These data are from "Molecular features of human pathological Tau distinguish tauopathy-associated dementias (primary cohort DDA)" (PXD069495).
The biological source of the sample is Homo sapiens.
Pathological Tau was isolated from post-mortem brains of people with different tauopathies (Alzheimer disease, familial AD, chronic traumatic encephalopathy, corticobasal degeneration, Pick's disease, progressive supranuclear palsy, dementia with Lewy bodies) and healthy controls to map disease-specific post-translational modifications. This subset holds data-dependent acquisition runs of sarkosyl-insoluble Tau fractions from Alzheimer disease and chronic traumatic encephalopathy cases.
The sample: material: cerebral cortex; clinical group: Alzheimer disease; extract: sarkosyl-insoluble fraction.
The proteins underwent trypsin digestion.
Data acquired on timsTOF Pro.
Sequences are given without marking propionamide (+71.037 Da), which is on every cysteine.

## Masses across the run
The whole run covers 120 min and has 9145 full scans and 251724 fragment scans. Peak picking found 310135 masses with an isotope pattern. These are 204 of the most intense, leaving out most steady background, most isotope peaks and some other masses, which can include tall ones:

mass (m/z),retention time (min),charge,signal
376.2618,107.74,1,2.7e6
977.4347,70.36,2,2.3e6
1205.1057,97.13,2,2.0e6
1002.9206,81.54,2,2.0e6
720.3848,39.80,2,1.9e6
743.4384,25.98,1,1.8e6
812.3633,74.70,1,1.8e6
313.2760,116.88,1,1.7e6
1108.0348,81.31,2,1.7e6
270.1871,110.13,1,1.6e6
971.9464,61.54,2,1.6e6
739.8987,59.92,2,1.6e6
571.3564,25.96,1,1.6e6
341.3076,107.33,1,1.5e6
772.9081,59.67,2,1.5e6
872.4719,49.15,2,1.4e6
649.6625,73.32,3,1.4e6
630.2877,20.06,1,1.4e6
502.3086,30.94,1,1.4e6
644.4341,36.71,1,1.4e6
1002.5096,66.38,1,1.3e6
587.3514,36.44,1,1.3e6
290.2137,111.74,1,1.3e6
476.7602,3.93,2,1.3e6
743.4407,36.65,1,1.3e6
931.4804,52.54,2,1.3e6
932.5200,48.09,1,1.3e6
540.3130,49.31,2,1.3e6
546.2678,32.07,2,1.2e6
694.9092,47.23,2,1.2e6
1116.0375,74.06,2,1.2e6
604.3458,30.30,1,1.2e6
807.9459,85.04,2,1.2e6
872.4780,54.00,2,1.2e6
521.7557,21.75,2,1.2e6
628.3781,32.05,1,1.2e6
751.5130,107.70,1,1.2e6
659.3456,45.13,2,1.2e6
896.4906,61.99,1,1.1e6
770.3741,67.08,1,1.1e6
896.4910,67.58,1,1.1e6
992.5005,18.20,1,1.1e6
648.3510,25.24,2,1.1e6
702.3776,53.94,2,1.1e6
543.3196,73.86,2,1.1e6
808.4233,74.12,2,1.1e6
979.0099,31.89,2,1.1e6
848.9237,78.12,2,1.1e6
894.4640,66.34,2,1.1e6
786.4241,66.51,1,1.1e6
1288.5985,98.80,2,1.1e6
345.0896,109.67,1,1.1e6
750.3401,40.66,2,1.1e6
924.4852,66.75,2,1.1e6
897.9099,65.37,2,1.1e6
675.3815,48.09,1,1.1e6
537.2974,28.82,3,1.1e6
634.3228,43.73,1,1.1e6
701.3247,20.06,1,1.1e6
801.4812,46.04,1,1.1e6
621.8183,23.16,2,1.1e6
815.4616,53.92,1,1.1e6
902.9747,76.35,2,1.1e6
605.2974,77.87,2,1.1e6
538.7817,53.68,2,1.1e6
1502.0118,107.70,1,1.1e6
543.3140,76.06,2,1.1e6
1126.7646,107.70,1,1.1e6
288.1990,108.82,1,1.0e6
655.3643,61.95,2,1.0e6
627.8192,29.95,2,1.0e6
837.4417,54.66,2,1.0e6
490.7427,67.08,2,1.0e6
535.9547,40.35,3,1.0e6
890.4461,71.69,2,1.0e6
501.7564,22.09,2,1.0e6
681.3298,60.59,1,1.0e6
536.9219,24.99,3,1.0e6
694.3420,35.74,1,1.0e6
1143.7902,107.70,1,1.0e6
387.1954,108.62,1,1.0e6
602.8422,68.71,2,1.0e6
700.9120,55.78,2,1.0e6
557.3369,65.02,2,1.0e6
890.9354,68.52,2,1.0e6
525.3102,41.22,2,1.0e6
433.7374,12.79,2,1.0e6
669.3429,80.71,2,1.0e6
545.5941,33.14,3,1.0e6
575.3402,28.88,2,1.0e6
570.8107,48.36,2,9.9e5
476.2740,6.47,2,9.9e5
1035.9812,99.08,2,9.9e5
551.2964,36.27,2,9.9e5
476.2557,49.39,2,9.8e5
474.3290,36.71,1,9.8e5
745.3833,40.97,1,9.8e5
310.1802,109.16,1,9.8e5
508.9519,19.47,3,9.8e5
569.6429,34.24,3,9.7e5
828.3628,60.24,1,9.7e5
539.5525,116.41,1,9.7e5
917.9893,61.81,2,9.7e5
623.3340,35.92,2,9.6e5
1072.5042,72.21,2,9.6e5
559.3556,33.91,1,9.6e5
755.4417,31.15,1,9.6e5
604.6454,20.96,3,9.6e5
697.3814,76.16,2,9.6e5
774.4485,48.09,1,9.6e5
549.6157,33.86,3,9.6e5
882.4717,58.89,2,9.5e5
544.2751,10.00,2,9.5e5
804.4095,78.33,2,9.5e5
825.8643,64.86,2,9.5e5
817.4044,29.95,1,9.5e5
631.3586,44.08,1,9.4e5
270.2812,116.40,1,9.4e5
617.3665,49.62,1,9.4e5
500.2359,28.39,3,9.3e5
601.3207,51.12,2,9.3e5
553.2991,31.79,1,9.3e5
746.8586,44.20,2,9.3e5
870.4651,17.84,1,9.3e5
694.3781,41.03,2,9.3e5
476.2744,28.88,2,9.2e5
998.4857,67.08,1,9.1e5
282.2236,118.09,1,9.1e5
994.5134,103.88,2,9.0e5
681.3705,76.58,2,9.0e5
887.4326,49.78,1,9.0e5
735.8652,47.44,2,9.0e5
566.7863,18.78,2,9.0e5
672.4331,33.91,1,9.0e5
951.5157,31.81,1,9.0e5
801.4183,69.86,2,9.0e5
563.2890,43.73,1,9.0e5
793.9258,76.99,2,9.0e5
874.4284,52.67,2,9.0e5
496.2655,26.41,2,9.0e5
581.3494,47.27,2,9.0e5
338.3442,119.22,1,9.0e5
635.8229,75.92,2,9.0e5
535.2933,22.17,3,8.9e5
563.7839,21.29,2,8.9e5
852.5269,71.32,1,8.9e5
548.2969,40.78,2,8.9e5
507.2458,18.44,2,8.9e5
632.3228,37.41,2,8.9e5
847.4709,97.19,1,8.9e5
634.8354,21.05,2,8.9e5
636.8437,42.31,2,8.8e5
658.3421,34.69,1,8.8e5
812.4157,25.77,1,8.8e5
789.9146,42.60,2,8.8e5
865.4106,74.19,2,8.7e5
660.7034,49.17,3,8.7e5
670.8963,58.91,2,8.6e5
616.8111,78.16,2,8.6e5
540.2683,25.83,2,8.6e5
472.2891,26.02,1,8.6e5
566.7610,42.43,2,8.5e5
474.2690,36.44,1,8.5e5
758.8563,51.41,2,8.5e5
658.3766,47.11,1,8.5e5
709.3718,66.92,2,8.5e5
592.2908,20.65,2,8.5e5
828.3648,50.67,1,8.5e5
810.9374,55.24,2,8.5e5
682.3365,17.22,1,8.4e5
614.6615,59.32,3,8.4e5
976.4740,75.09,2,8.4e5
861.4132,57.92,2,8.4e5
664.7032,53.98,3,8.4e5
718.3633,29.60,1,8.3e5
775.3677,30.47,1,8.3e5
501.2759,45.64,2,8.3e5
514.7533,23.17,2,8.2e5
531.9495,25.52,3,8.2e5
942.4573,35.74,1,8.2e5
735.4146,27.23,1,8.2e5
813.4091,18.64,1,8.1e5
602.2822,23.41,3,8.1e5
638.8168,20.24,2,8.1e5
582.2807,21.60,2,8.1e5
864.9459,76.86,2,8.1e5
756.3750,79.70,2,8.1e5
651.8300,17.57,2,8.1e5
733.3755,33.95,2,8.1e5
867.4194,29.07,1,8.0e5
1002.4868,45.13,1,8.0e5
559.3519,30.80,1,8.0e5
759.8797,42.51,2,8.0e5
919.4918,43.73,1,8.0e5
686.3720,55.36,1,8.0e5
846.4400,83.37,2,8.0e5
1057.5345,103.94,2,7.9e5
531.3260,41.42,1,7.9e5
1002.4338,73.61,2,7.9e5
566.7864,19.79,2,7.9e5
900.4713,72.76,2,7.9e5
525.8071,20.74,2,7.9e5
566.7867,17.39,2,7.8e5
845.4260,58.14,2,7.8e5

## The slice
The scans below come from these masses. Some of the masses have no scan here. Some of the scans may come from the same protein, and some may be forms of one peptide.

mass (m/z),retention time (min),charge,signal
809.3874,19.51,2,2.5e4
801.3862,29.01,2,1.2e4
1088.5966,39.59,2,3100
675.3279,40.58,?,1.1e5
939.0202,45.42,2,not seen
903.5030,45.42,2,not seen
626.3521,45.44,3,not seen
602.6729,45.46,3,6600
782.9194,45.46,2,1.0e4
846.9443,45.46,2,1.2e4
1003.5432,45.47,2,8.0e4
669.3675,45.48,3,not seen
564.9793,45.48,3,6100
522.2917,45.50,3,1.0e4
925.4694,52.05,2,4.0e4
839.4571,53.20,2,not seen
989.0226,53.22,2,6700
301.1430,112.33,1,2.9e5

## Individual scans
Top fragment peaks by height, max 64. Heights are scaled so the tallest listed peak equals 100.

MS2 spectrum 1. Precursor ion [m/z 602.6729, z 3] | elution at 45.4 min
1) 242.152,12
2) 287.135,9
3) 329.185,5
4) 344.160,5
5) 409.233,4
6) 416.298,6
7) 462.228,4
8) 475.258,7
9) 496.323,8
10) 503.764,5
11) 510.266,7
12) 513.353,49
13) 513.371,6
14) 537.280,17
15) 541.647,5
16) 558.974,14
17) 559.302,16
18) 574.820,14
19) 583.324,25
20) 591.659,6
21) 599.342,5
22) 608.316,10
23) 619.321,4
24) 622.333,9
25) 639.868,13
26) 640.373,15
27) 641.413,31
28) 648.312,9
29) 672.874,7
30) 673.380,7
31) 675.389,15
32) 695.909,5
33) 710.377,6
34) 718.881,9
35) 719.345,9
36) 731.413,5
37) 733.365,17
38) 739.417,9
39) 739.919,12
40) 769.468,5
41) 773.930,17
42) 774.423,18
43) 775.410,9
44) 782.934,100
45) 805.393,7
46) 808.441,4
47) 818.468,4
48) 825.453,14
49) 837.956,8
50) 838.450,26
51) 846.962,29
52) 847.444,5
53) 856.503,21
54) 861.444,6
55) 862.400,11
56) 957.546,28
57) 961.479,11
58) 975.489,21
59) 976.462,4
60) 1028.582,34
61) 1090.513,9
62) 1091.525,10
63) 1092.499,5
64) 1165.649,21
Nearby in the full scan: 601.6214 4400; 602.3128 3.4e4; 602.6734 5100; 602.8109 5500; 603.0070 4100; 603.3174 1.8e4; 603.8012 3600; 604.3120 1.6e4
Ranking: {"LQSQALHATSQQPLRK": "99%"}
Source protein: Septin-8 (SEPTIN8, Q92599)
What each peak is: y14 2+ 782.93, y4 513.35, y9 1028.58, y5 641.41, y15 2+ 846.96, y8 957.55, y15-NH3 2+ 838.45, y10 2+ 583.32, y10 1165.65, y7 856.50, y14-NH3 2+ 774.42, y14-H2O 2+ 773.93, y12 2+ 675.39, y11 2+ isotope 640.37, y10-NH3 2+ 574.82, y11 2+ 639.87, b2 242.15, y13 2+ isotope 739.92, y13 2+ 739.42, internal SQA 287.14, y15-H2O 2+ 837.96, y4-NH3 496.32, b5-H2O 510.27, y3 416.30, b3 329.19, internal QSQ 344.16, y6 769.47

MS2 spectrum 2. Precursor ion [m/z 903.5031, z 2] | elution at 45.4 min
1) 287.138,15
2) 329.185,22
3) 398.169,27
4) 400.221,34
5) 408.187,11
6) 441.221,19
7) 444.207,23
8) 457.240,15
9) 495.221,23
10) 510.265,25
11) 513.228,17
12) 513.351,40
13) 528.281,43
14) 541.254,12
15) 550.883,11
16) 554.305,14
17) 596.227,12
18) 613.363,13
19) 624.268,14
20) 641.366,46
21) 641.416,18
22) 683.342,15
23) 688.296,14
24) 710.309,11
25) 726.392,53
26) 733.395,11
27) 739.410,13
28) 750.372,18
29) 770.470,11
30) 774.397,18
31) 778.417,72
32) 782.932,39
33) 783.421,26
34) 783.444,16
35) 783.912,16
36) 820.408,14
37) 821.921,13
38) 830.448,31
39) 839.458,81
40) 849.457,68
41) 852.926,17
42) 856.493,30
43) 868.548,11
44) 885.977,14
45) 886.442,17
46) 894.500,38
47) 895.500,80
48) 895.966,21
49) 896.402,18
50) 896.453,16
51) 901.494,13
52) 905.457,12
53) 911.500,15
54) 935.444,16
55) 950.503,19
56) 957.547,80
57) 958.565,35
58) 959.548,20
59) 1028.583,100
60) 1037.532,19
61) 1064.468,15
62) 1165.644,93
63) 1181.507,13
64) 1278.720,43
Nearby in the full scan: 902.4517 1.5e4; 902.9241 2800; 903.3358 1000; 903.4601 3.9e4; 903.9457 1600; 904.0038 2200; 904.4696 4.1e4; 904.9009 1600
The same neutral mass as scan 1, in a different charge state and at about the same time. Shared peaks include scan 1's y4, y5, y7, y8, y9, y10, y13 2+ and y14 2+.
Ranking: {"LQSQALHATSQQPLRK": "99%"}
Source protein: Septin-8 (SEPTIN8, Q92599)
What each peak is: y9 1028.58, y10 1165.64, y7-NH3 839.46, y8 957.55, b7 778.42, b8 849.46, b6 641.37, y11 1278.72, b5 528.28, y4 513.35, y14 2+ 782.93, parent-H2O 2+ 894.50, internal SQAL 400.22, b15 2+ 830.45, y7 856.49, b5-H2O 510.27, b3 329.19, b10 1037.53, b9 950.50, y5 641.42, b4 457.24, y13 2+ 739.41, a6 613.36

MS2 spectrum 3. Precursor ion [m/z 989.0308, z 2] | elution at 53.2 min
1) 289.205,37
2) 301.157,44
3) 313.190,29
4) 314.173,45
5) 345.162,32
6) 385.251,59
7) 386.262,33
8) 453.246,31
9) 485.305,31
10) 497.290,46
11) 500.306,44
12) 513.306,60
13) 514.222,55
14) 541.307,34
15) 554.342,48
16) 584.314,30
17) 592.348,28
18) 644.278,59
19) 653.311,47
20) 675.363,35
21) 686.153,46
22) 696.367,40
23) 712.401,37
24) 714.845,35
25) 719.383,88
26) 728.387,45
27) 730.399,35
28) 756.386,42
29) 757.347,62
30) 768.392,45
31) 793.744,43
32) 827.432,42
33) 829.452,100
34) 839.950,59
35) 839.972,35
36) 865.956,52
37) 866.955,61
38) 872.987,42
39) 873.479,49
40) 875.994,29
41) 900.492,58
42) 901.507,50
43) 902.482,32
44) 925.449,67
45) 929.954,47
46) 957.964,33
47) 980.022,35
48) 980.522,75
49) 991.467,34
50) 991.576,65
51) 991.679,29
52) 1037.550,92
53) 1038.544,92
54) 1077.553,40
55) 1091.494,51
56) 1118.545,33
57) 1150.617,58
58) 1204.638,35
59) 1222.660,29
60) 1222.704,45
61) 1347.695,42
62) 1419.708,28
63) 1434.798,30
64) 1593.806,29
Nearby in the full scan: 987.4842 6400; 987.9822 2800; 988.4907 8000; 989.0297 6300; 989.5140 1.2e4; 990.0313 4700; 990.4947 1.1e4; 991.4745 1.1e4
Ranking: {"VEALQSQALHATSQQPLR": "99%"}
Source protein: Septin-8 (SEPTIN8, Q92599)
What each peak is: y7 829.45, y9 1037.55, parent-NH3 2+ 980.52, y4 513.31, y3 385.25, y8 900.49, y10 1150.62, y16-H2O 2+ 865.96, a7 728.39, b7 756.39, b8 827.43, b10 1077.55, y12 2+ 675.36, parent-H2O 2+ 980.02, y11-NH3 1204.64, b5 541.31, y13-NH3 1419.71

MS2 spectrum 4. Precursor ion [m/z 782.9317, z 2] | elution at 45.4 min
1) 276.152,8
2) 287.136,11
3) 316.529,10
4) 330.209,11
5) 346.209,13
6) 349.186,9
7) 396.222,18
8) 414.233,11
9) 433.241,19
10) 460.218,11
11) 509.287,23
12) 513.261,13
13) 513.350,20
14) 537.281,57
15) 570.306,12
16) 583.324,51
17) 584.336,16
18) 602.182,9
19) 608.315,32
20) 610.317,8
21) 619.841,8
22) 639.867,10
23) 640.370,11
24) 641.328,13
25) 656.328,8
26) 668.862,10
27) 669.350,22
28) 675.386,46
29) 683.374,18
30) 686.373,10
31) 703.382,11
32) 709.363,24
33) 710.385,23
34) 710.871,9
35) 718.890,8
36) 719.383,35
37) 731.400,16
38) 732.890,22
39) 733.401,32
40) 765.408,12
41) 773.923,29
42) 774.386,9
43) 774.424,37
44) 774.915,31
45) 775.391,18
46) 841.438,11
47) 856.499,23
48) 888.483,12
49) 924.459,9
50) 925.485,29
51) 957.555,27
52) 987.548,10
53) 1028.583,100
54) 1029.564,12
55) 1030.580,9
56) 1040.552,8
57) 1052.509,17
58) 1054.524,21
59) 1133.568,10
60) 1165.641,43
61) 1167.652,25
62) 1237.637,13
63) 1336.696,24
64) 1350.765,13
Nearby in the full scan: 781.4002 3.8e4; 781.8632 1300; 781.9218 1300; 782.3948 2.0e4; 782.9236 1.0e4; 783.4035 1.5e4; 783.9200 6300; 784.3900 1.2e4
Compared with scan 2, this peptide measures about 241.14 Da lighter. The peaks in common include scan 2's y4, y7, y8, y9 and y10. Shifted by that mass: scan 2's b5 to 287.14 (b3 here), b7 to 537.28 (b5 here), b8 to 608.32 (b6 here), b9 to 709.36 (b7 here).
Ranking: {"SQALHATSQQPLRK": "99%"}
Source protein: Septin-8 (SEPTIN8, Q92599)
What each peak is: y9 1028.58, b5 537.28, y10 2+ 583.32, y12 2+ 675.39, y10 1165.64, parent-NH3 2+ 774.42, b6 608.32, parent-H2O 2+ 773.92, y8 957.56, b7 709.36, y7 856.50, y4 513.35, b10 1052.51, b3 287.14, y11 2+ isotope 640.37, y11 2+ 639.87, b9 924.46

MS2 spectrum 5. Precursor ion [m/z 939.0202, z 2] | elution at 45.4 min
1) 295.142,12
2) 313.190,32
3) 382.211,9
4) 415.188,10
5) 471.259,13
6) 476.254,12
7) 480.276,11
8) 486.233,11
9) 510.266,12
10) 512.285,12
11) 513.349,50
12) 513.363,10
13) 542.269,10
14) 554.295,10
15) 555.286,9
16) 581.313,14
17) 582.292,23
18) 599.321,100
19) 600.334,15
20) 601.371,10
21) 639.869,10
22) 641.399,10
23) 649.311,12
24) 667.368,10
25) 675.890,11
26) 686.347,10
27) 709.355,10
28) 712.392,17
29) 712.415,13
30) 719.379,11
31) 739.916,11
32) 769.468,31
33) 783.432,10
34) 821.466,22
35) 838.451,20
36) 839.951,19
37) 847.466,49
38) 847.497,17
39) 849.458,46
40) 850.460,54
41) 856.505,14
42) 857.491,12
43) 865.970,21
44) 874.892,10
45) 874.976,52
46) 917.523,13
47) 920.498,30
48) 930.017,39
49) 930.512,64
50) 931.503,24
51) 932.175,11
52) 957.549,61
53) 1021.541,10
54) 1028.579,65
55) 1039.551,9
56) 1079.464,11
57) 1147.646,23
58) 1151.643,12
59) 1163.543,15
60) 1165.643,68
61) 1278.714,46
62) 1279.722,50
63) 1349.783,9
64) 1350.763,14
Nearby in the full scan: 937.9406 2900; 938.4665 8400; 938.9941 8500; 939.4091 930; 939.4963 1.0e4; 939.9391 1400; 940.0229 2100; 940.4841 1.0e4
Compared with scan 1, the neutral mass is about 71.03 Da heavier. The peaks in common include scan 1's y4, y5, y6, y7, y8, y9, y10 and y11 2+. Moved by the same mass: that scan's b2 to 313.19 (b3 here).
Ranking: {"ALQSQALHATSQQPLRK": "99%"}
Source protein: Septin-8 (SEPTIN8, Q92599)
What each peak is: b6 599.32, y10 1165.64, y9 1028.58, parent-NH3 2+ 930.51, y8 957.55, y4 513.35, y11 isotope 1279.72, y11 1278.71, b8 849.46, parent-H2O 2+ 930.02, b3 313.19, y6 769.47, b9 920.50, y10-H2O 1147.65, b6-NH3 582.29, a8 821.47, b16 2+ 865.97, y15-NH3 2+ 838.45, b7 712.39, b6-H2O 581.31, y7 856.51, b5-H2O 510.27, y5 641.40, y11 2+ 639.87, b10 1021.54, b4-H2O 382.21, y12 1349.78

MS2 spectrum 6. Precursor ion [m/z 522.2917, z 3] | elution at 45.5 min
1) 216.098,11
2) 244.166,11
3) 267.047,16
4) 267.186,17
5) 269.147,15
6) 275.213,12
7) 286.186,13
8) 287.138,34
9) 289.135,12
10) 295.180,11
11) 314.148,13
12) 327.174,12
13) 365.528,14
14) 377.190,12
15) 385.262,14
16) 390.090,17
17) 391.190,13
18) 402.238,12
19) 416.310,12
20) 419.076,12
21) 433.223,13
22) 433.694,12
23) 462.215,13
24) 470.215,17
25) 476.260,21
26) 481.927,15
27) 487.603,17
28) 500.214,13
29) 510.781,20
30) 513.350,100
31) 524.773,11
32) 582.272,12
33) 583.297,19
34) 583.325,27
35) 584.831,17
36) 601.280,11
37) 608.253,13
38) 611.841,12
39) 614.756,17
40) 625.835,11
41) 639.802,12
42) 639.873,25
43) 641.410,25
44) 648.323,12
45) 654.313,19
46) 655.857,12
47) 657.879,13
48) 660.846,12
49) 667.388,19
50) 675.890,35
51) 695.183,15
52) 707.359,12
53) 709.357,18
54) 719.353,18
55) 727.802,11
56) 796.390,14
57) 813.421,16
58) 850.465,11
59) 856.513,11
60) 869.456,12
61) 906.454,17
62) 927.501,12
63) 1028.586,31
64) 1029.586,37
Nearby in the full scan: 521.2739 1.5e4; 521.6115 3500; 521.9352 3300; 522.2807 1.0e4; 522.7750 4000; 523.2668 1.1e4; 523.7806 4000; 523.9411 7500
The same neutral mass as scan 4, in a different charge state and at about the same time. Shared peaks include scan 4's b3, b7, y4, y7, y9, y10 2+ and y11 2+.
Ranking: {"SQALHATSQQPLRK": "99%"}
Source protein: Septin-8 (SEPTIN8, Q92599)
What each peak is: y4 513.35, y9 isotope 1029.59, b3 287.14, y9 1028.59, y10 2+ 583.33, y5 641.41, y11 2+ 639.87, b7 709.36, b9-H2O 906.45, b5 2+ 269.15, b8 796.39, y2-NH3 286.19, y7 856.51, b2 216.10

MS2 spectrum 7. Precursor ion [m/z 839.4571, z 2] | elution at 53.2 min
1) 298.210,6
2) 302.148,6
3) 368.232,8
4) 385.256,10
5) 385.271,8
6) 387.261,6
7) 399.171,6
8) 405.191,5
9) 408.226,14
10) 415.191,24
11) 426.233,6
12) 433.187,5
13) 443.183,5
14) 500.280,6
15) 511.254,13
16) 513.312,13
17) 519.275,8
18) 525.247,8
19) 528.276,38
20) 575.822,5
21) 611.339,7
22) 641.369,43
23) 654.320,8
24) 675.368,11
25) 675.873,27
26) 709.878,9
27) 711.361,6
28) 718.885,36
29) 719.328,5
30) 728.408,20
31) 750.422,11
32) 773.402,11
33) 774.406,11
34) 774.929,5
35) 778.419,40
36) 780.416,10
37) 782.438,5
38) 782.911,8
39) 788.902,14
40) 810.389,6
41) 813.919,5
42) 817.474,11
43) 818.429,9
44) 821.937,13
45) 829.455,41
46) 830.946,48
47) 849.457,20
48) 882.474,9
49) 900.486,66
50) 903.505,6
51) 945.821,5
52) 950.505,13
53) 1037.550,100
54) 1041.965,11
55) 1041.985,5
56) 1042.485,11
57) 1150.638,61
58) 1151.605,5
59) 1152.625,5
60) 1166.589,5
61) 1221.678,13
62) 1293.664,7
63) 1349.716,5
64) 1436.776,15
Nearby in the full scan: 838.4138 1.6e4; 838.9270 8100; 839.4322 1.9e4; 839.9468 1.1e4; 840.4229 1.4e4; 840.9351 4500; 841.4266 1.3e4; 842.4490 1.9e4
Compared with scan 2, this peptide measures about 128.09 Da lighter. Shared peaks include that scan's b5, b6, b7, b8, b9 and b10. Moved by the same mass: that scan's y4 to 385.26 (y3 here), y5 to 513.31 (y4 here), y7 to 728.41 (y6 here), y8 to 829.46 (y7 here), y9 to 900.49 (y8 here).
Ranking: {"LQSQALHATSQQPLR": "99%"}
Source protein: Septin-8 (SEPTIN8, Q92599)
What each peak is: b10 1037.55, y8 900.49, y10 1150.64, parent-NH3 2+ 830.95, b6 641.37, y7 829.46, b7 778.42, b5 528.28, y13 2+ 718.89, internal QSQA 415.19, y6 728.41, b8 849.46, y13 1436.78, b9 950.51, y4 513.31, y11 1221.68, b5-NH3 511.25, y12 2+ 675.37, a7 750.42, y14-NH3 2+ 774.41, y3 385.26, y8-H2O 882.47, y13-H2O 2+ 709.88, y3-NH3 368.23, b10 2+ 519.28, y14 2+ 782.91, y11 2+ 611.34, b12 1293.66, a5 500.28, y10 2+ 575.82, y12 1349.72

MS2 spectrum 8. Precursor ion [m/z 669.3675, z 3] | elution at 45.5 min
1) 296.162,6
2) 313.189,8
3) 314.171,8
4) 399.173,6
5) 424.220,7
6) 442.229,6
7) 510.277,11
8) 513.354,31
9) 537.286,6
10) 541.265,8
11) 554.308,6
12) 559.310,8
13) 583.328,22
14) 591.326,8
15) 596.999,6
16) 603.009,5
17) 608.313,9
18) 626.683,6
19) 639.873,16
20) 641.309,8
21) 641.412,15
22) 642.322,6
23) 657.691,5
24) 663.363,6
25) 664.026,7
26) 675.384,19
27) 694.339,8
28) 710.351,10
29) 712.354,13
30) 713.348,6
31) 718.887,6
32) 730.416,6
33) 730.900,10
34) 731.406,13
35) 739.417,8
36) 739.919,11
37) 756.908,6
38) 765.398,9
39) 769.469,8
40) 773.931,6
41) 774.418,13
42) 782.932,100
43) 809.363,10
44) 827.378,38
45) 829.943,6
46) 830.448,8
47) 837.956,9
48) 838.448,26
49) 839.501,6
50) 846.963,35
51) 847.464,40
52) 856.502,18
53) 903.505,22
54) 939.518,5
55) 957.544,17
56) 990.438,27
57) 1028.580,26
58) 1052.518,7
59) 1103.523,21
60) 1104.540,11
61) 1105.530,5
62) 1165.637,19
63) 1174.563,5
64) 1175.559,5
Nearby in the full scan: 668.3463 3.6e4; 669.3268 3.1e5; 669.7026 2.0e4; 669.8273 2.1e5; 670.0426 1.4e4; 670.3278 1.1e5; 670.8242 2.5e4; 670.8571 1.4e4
Relative to scan 5, the neutral mass is about 129.05 Da heavier. The peaks in common include scan 5's y4, y5, y6, y7, y8, y9, y10 and y11 2+.
Ranking: {"EALQSQALHATSQQPLRK": "99%"}
Source protein: Septin-8 (SEPTIN8, Q92599)
What each peak is: y14 2+ 782.93, y15 2+ isotope 847.46, y15 2+ 846.96, y4 513.35, y15-NH3 2+ 838.45, y9 1028.58, y10 2+ 583.33, y16 2+ 903.51, y10 1165.64, y12 2+ 675.38, y7 856.50, y8 957.54, y11 2+ 639.87, y5 641.41, y13-NH3 2+ isotope 731.41, y14-NH3 2+ 774.42, y13 2+ isotope 739.92, b7-H2O 710.35, y13-NH3 2+ 730.90, y15-H2O 2+ 837.96, y13 2+ 739.42, y6 769.47, b3 314.17, internal ALQ 313.19, b4-H2O 424.22, b3-H2O 296.16, y14-H2O 2+ 773.93, b4 442.23, y13-H2O 2+ 730.42, parent-H2O 3+ 663.36

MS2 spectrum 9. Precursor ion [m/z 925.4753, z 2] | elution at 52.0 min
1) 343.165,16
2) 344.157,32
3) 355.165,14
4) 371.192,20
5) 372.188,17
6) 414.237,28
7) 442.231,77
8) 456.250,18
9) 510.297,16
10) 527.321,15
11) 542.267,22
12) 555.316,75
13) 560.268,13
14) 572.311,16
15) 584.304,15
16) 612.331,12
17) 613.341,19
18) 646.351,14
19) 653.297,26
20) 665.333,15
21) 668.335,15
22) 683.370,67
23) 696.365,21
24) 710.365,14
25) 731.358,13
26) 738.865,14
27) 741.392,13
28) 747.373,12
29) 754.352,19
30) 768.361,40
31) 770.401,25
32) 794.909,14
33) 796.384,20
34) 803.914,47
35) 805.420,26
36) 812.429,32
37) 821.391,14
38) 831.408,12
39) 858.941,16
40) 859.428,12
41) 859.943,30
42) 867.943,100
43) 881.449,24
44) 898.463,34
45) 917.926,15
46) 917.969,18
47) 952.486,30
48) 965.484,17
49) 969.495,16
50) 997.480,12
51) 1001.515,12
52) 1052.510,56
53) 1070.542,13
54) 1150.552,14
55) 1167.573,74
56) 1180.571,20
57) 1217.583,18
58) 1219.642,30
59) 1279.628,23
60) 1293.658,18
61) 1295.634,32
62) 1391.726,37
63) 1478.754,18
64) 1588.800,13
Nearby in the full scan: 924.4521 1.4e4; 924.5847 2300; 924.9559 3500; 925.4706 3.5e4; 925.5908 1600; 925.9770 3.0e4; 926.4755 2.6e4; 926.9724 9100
Ranking: {"AAVEALQSQALHATSQQP": "99%"}
Source protein: Septin-8 (SEPTIN8, Q92599)
What each peak is: b17 2+ 867.94, b5 442.23, b6 555.32, y11 1167.57, b7 683.37, b16 2+ 803.91, y7 768.36, b14 1391.73, b9 898.46, y12 1295.63, internal QSQ 344.16, b12 1219.64, y9 952.49, a5 414.24, b8 770.40, y8 881.45, b14 2+ 696.37, y15-NH3 2+ 796.38, b4 371.19, b15 1478.75, y3 372.19, b17-H2O 2+ 858.94, b10 969.50, a6 527.32, b16-H2O 2+ 794.91, y3-NH3 355.17, y11-NH3 1150.55, y5 560.27, b16-H2O 1588.80, b17-NH3 2+ 859.43

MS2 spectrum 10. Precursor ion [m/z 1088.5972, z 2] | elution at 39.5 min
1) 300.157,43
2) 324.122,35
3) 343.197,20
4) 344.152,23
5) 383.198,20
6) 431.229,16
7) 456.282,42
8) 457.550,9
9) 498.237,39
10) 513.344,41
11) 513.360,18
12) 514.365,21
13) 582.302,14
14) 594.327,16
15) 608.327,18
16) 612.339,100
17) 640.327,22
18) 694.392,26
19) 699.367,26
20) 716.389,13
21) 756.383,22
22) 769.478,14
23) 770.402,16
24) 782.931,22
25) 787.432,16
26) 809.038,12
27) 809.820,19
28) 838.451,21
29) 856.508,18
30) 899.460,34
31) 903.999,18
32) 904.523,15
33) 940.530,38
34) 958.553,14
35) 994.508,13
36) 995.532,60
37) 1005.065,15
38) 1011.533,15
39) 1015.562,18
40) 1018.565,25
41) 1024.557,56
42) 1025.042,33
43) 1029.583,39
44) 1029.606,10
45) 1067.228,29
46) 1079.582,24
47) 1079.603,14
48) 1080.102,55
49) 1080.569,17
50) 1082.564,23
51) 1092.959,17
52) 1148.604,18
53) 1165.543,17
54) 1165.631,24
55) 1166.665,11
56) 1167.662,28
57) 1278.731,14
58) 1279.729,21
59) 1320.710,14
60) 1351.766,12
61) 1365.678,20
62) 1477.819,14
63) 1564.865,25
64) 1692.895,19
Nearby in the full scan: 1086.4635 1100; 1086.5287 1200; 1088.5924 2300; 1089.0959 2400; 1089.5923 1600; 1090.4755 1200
Against scan 8, the neutral mass is about 170.10 Da heavier. The peaks in common include that scan's y4, y6, y7, y10 and y14 2+. Shifted by that mass: that scan's b4 to 612.34 (b6 here).
Ranking: {"AVEALQSQALHATSQQPLRK": "99%"}
Source protein: Septin-8 (SEPTIN8, Q92599)
What each peak is: b6 612.34, parent-NH3 2+ 1080.10, b3 300.16, y4 513.34, y8-NH3 940.53, b7 699.37, y14 1564.87, y10 1165.63, parent-H2O 2+ 1079.58, y14 2+ 782.93, y15-NH3 2+ 838.45, y11 isotope 1279.73, y15 1692.90, b11 1148.60, y7 856.51, b19 2+ 1015.56, b6-H2O 594.33, b10 1011.53, y11 1278.73, b13 1320.71, y6 769.48, y13 1477.82, b10-NH3 994.51

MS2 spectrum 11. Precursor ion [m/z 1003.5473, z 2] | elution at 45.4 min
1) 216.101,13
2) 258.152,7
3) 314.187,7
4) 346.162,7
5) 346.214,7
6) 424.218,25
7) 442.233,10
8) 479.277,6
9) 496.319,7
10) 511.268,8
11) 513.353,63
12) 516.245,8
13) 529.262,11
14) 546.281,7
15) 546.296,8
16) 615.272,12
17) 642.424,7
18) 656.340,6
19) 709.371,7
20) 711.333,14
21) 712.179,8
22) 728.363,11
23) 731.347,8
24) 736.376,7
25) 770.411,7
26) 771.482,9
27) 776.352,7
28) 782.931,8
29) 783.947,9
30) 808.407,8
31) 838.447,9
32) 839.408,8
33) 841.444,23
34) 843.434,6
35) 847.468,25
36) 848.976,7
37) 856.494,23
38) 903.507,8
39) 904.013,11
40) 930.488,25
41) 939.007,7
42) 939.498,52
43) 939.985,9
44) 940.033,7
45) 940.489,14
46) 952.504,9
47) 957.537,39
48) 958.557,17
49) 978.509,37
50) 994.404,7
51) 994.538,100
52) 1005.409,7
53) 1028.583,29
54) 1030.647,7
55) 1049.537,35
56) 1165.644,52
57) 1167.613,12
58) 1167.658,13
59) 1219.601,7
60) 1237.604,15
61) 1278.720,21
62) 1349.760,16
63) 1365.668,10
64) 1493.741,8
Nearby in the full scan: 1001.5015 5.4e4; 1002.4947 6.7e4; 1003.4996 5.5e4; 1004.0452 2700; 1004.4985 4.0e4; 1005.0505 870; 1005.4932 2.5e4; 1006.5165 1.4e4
Same neutral mass as scan 8, in a different charge state and at about the same time. The peaks in common include that scan's b4, y4, y7, y8, y9, y10, y14 2+ and y16 2+.
Ranking: {"EALQSQALHATSQQPLRK": "99%"}
Source protein: Septin-8 (SEPTIN8, Q92599)
What each peak is: parent-H2O 2+ 994.54, y4 513.35, y10 1165.64, y8 957.54, b9 978.51, b10 1049.54, y9 1028.58, b4-H2O 424.22, b17 2+ 930.49, b8 841.44, y7 856.49, y11 1278.72, y12 1349.76, b12 1237.60, b7-NH3 711.33, b5 529.26, b7 728.36, y16 2+ isotope 904.01, b13 1365.67, b4 442.23, y15-NH3 2+ 838.45, b14 1493.74, y14 2+ 782.93, y16 2+ 903.51, y4-NH3 496.32, y17 2+ 939.01, b12-H2O 1219.60, b16-H2O 2+ 843.43

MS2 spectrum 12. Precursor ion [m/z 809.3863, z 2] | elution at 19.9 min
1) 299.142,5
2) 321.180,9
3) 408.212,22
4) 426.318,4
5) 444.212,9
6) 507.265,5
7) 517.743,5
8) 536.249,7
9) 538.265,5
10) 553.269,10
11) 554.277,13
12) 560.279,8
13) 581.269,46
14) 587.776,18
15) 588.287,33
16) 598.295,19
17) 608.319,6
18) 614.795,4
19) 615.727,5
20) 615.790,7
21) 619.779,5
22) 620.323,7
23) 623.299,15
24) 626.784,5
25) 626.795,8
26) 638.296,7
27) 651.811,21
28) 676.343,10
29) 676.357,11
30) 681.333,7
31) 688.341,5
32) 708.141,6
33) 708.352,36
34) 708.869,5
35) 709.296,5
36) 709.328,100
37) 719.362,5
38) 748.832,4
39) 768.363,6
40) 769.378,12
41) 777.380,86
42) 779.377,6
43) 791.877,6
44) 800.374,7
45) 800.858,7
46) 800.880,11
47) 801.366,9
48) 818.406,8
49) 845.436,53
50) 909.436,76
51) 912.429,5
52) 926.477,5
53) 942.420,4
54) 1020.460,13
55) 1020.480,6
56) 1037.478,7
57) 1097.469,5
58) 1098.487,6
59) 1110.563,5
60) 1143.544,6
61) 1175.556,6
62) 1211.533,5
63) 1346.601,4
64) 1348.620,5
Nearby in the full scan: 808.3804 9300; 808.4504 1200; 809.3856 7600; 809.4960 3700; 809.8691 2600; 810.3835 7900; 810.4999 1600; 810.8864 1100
Ranking: {"SDIGAHQPGM(ox)SLSSSK": "99%"}
Source protein: Septin-8 (SEPTIN8, Q92599)
What each peak is: b7 709.33, parent-CH4SO 2+ 777.38, y9 909.44, y9-CH4SO 845.44, b6 581.27, y14 2+ 708.35, y4 408.21, y13 2+ 651.81, y11 2+ 587.78, y12 2+ 623.30, y10-NH3 1020.46, parent-H2O 2+ isotope 800.88, y14-CH4SO 2+ 676.36, b5 444.21, y3 321.18, a7 681.33, parent-H2O 2+ 800.37, y6 608.32, y11-CH4SO 1110.56, b11 1097.47

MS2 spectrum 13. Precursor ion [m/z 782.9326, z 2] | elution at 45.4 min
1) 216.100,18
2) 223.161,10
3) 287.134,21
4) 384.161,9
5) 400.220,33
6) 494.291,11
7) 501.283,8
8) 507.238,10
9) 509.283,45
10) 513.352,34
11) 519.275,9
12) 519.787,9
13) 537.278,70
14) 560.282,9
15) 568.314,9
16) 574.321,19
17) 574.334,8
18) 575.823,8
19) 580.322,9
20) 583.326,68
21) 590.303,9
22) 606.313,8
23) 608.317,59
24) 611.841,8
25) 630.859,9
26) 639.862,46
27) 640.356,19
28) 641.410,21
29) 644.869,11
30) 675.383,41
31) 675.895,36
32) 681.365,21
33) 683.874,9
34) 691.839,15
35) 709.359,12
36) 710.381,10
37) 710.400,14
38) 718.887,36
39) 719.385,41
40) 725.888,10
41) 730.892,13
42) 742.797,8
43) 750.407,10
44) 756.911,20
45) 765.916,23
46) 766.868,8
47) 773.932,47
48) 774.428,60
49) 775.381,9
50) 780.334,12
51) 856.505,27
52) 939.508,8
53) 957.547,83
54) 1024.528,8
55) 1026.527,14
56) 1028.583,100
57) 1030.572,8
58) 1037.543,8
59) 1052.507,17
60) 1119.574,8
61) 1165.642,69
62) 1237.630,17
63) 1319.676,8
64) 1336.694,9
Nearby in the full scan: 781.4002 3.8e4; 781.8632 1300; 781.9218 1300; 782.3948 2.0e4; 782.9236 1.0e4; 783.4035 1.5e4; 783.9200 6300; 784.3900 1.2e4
The same precursor as scan 4 and at about the same time. Shared peaks include that scan's y4, y7, y8, y9, y10, y10 2+, y11 2+ and y12 2+.
Ranking: {"SQALHATSQQPLRK": "99%"}
Source protein: Septin-8 (SEPTIN8, Q92599)
What each peak is: y9 1028.58, y8 957.55, b5 537.28, y10 1165.64, y10 2+ 583.33, parent-NH3 2+ 774.43, b6 608.32, parent-H2O 2+ 773.93, y11 2+ 639.86, a5 509.28, y12 2+ 675.38, y4 513.35, b4 400.22, y7 856.51, a7 681.37, y5 641.41, b3 287.13, y10-H2O 2+ 574.32, b2 216.10, b10 1052.51, y13-NH3 2+ 730.89, b7 709.36, b6-H2O 590.30, a6 580.32, y11-H2O 2+ 630.86, b5-H2O 519.28

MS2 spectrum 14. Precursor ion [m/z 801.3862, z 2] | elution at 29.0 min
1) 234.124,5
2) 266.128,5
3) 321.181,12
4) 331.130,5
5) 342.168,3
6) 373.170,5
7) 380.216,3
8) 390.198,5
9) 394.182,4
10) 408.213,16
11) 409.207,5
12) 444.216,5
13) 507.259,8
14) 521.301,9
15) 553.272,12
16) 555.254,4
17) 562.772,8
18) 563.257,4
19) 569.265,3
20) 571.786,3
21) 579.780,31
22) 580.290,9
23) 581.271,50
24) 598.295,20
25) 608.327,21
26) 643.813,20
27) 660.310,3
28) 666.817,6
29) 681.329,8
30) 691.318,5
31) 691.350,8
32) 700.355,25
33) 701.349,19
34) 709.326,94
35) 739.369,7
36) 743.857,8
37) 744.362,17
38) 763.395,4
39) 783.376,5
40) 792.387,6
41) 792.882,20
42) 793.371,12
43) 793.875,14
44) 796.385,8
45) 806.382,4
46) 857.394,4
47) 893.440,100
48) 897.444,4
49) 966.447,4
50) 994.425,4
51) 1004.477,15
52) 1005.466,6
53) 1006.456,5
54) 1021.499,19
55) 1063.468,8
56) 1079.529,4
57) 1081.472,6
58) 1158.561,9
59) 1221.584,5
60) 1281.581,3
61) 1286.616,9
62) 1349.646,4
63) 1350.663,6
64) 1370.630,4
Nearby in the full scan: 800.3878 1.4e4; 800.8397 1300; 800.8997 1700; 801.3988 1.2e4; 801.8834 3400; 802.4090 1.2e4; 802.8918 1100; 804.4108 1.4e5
Against scan 12, the neutral mass is about 16.00 Da lighter. Recurring here: scan 12's b5, b6, b7, y3, y4 and y6. Moved by the same mass, divided by the ion's charge: scan 12's b11 to 1081.47, y9 to 893.44, y11 2+ to 579.78, y13 2+ to 643.81, y14 2+ to 700.36.
Ranking: {"SDIGAHQPGMSLSSSK": "99%"}
Source protein: Septin-8 (SEPTIN8, Q92599)
What each peak is: y9 893.44, b7 709.33, b6 581.27, y11 2+ 579.78, y14 2+ 700.36, y6 608.33, y13 2+ 643.81, parent-NH3 2+ 792.88, y10 1021.50, y4 408.21, y10-NH3 1004.48, a6 553.27, y3 321.18, y11 1158.56, y13 1286.62, y5 521.30, y14-H2O 2+ 691.35, a7 681.33, b11-H2O 1063.47, y8 796.39, y7 739.37, parent-H2O 2+ 792.39, b11 1081.47, b7-H2O 691.32, b4 373.17, b5 444.22, y4-H2O 390.20, a10 966.45, b8 806.38, internal GAHQ 394.18, b6-H2O 563.26, b10 994.43, b13 1281.58

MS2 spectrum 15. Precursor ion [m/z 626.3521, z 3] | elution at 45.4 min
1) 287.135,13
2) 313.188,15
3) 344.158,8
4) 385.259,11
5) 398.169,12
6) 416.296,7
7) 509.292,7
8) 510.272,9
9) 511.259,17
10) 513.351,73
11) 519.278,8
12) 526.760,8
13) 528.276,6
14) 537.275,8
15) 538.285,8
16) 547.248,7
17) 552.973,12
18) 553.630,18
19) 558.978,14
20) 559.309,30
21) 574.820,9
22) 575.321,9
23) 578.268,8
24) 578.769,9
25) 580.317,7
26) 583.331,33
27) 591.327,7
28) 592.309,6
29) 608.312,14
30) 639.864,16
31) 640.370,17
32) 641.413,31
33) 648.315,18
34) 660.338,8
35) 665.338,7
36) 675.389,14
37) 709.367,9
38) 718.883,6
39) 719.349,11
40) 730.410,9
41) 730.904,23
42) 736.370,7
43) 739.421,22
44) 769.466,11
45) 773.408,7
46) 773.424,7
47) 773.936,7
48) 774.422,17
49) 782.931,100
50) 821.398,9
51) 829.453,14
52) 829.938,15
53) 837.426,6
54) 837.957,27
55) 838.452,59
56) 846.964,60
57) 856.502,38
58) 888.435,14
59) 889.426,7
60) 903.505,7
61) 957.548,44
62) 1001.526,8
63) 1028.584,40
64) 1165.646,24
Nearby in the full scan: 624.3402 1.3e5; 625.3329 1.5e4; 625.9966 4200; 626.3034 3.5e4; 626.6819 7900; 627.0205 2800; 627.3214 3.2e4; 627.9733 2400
Same neutral mass as scan 5, in a different charge state and at about the same time. Shared peaks include scan 5's y4, y5, y6, y7, y8, y9, y10 and y11 2+.
Ranking: {"ALQSQALHATSQQPLRK": "99%"}
Source protein: Septin-8 (SEPTIN8, Q92599)
What each peak is: y14 2+ 782.93, y4 513.35, y15 2+ 846.96, y15-NH3 2+ 838.45, y8 957.55, y9 1028.58, y7 856.50, y10 2+ 583.33, y5 641.41, y15-H2O 2+ 837.96, y10 1165.65, y13-NH3 2+ 730.90, y13 2+ 739.42, y14-NH3 2+ 774.42, b5-NH3 511.26, y11 2+ isotope 640.37, y11 2+ 639.86, b3 313.19, y12 2+ 675.39, internal SQA 287.14, y6 769.47, b5-H2O 510.27, y10-NH3 2+ isotope 575.32, y10-NH3 2+ 574.82, y13-H2O 2+ 730.41, internal QSQ 344.16, y14-H2O 2+ 773.94, y16 2+ 903.51, y3 416.30, b5 528.28

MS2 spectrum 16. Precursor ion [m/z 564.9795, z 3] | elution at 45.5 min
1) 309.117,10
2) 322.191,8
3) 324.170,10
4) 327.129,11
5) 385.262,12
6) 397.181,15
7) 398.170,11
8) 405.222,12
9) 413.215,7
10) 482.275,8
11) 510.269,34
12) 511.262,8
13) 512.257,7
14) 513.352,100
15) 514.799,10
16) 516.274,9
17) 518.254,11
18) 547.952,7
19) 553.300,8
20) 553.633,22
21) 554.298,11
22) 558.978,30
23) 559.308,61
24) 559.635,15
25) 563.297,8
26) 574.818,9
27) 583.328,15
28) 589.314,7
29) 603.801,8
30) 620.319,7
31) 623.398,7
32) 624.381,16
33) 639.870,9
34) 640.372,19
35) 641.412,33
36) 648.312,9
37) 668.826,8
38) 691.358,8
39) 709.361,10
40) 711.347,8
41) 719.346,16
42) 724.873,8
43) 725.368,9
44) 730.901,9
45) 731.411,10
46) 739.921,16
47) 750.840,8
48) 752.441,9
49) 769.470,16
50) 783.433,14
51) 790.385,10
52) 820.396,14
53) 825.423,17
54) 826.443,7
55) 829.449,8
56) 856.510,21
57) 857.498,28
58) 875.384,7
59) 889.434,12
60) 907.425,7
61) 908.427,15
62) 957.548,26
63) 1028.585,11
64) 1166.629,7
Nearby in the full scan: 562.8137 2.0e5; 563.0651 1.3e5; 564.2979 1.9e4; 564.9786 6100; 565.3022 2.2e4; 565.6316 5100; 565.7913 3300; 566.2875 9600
Compared with scan 2, the neutral mass is about 113.07 Da lighter. Shared peaks include scan 2's y4, y5, y7, y8 and y9.
Ranking: {"QSQALHATSQQPLRK": "99%"}
Source protein: Septin-8 (SEPTIN8, Q92599)
What each peak is: y4 513.35, parent-NH3 3+ 559.31, b5-H2O 510.27, y5 641.41, parent-H2O 3+ 558.98, y8 957.55, y7 856.51, y6 769.47, b7-NH3 719.35, y5-NH3 624.38, b4-H2O 397.18, y10 2+ 583.33, b8-NH3 820.40, b10-NH3 2+ 518.25, y9 1028.59, b4-NH3 398.17, b3-NH3 327.13, b6-H2O 2+ 324.17, y9 2+ 514.80, y10-NH3 2+ 574.82, y6-NH3 752.44, y11 2+ 639.87, b6-NH3 648.31, y13-NH3 2+ 730.90, internal ALH 322.19, b9-NH3 907.43

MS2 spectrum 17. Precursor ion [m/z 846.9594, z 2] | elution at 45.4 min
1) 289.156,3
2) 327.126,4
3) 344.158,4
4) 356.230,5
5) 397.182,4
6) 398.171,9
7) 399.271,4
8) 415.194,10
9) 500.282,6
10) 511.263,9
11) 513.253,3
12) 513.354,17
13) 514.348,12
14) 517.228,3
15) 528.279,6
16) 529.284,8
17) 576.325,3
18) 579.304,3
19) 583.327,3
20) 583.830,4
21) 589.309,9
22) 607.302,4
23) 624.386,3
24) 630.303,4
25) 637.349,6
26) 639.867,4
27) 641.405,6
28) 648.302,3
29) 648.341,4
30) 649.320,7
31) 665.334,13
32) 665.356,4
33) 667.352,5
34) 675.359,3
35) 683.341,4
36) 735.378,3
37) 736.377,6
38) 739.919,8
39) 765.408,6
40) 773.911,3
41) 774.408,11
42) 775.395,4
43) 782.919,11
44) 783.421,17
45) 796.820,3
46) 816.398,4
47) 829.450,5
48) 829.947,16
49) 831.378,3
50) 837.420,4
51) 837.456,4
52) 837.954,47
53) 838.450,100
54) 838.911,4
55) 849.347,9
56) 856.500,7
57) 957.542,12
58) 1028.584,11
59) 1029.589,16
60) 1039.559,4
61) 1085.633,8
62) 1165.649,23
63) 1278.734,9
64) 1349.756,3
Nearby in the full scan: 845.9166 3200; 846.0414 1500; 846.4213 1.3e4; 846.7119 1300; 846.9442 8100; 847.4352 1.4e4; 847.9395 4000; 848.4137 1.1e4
Same neutral mass as scan 16, at another charge and at about the same time. Shared peaks include scan 16's y4, y5, y7, y8, y9, y10 2+ and y11 2+.
Ranking: {"QSQALHATSQQPLRK": "99%"}
Source protein: Septin-8 (SEPTIN8, Q92599)
What each peak is: parent-NH3 2+ 838.45, parent-H2O 2+ 837.95, y10 1165.65, y14 2+ isotope 783.42, y4 513.35, b6 665.33, y8 957.54, y14-NH3 2+ 774.41, y14 2+ 782.92, y9 1028.58, b4 415.19, y11 1278.73, b4-NH3 398.17, y7 856.50, b7 736.38, b14-NH3 2+ 765.41, a5 500.28, b5 528.28, y5 641.41, b3-NH3 327.13, y11 2+ 639.87, b3 344.16, b4-H2O 397.18, y10 2+ isotope 583.83, b12-H2O 2+ 630.30, y3-NH3 399.27, b8 837.42, y12 1349.76, b6-NH3 648.30, y10 2+ 583.33, y5-NH3 624.39, b14 2+ 773.91

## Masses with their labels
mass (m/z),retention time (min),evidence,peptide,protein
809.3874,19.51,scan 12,SDIGAHQPGM(ox)SLSSSK,SEPTIN8
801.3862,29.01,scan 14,SDIGAHQPGMSLSSSK,SEPTIN8
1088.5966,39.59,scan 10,AVEALQSQALHATSQQPLRK,SEPTIN8
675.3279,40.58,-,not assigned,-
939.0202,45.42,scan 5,ALQSQALHATSQQPLRK,SEPTIN8
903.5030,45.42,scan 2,LQSQALHATSQQPLRK,SEPTIN8
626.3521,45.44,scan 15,ALQSQALHATSQQPLRK,SEPTIN8
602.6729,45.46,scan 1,LQSQALHATSQQPLRK,SEPTIN8
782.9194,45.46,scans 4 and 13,SQALHATSQQPLRK,SEPTIN8
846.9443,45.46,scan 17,QSQALHATSQQPLRK,SEPTIN8
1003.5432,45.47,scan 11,EALQSQALHATSQQPLRK,SEPTIN8
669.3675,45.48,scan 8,EALQSQALHATSQQPLRK,SEPTIN8
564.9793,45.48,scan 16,QSQALHATSQQPLRK,SEPTIN8
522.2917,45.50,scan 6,SQALHATSQQPLRK,SEPTIN8
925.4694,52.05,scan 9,AAVEALQSQALHATSQQP,SEPTIN8
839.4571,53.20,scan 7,LQSQALHATSQQPLR,SEPTIN8
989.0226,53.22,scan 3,VEALQSQALHATSQQPLR,SEPTIN8
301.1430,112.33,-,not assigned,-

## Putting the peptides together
- Scans 1, 2, 3, 4, 5, 6, 7, 8, 9, 10, 11, 12, 13, 14, 15, 16 and 17: 10 peptides of Septin-8 (SEPTIN8, Q92599). These scans cover residues 403-423 and 431-446 of its 483 residues.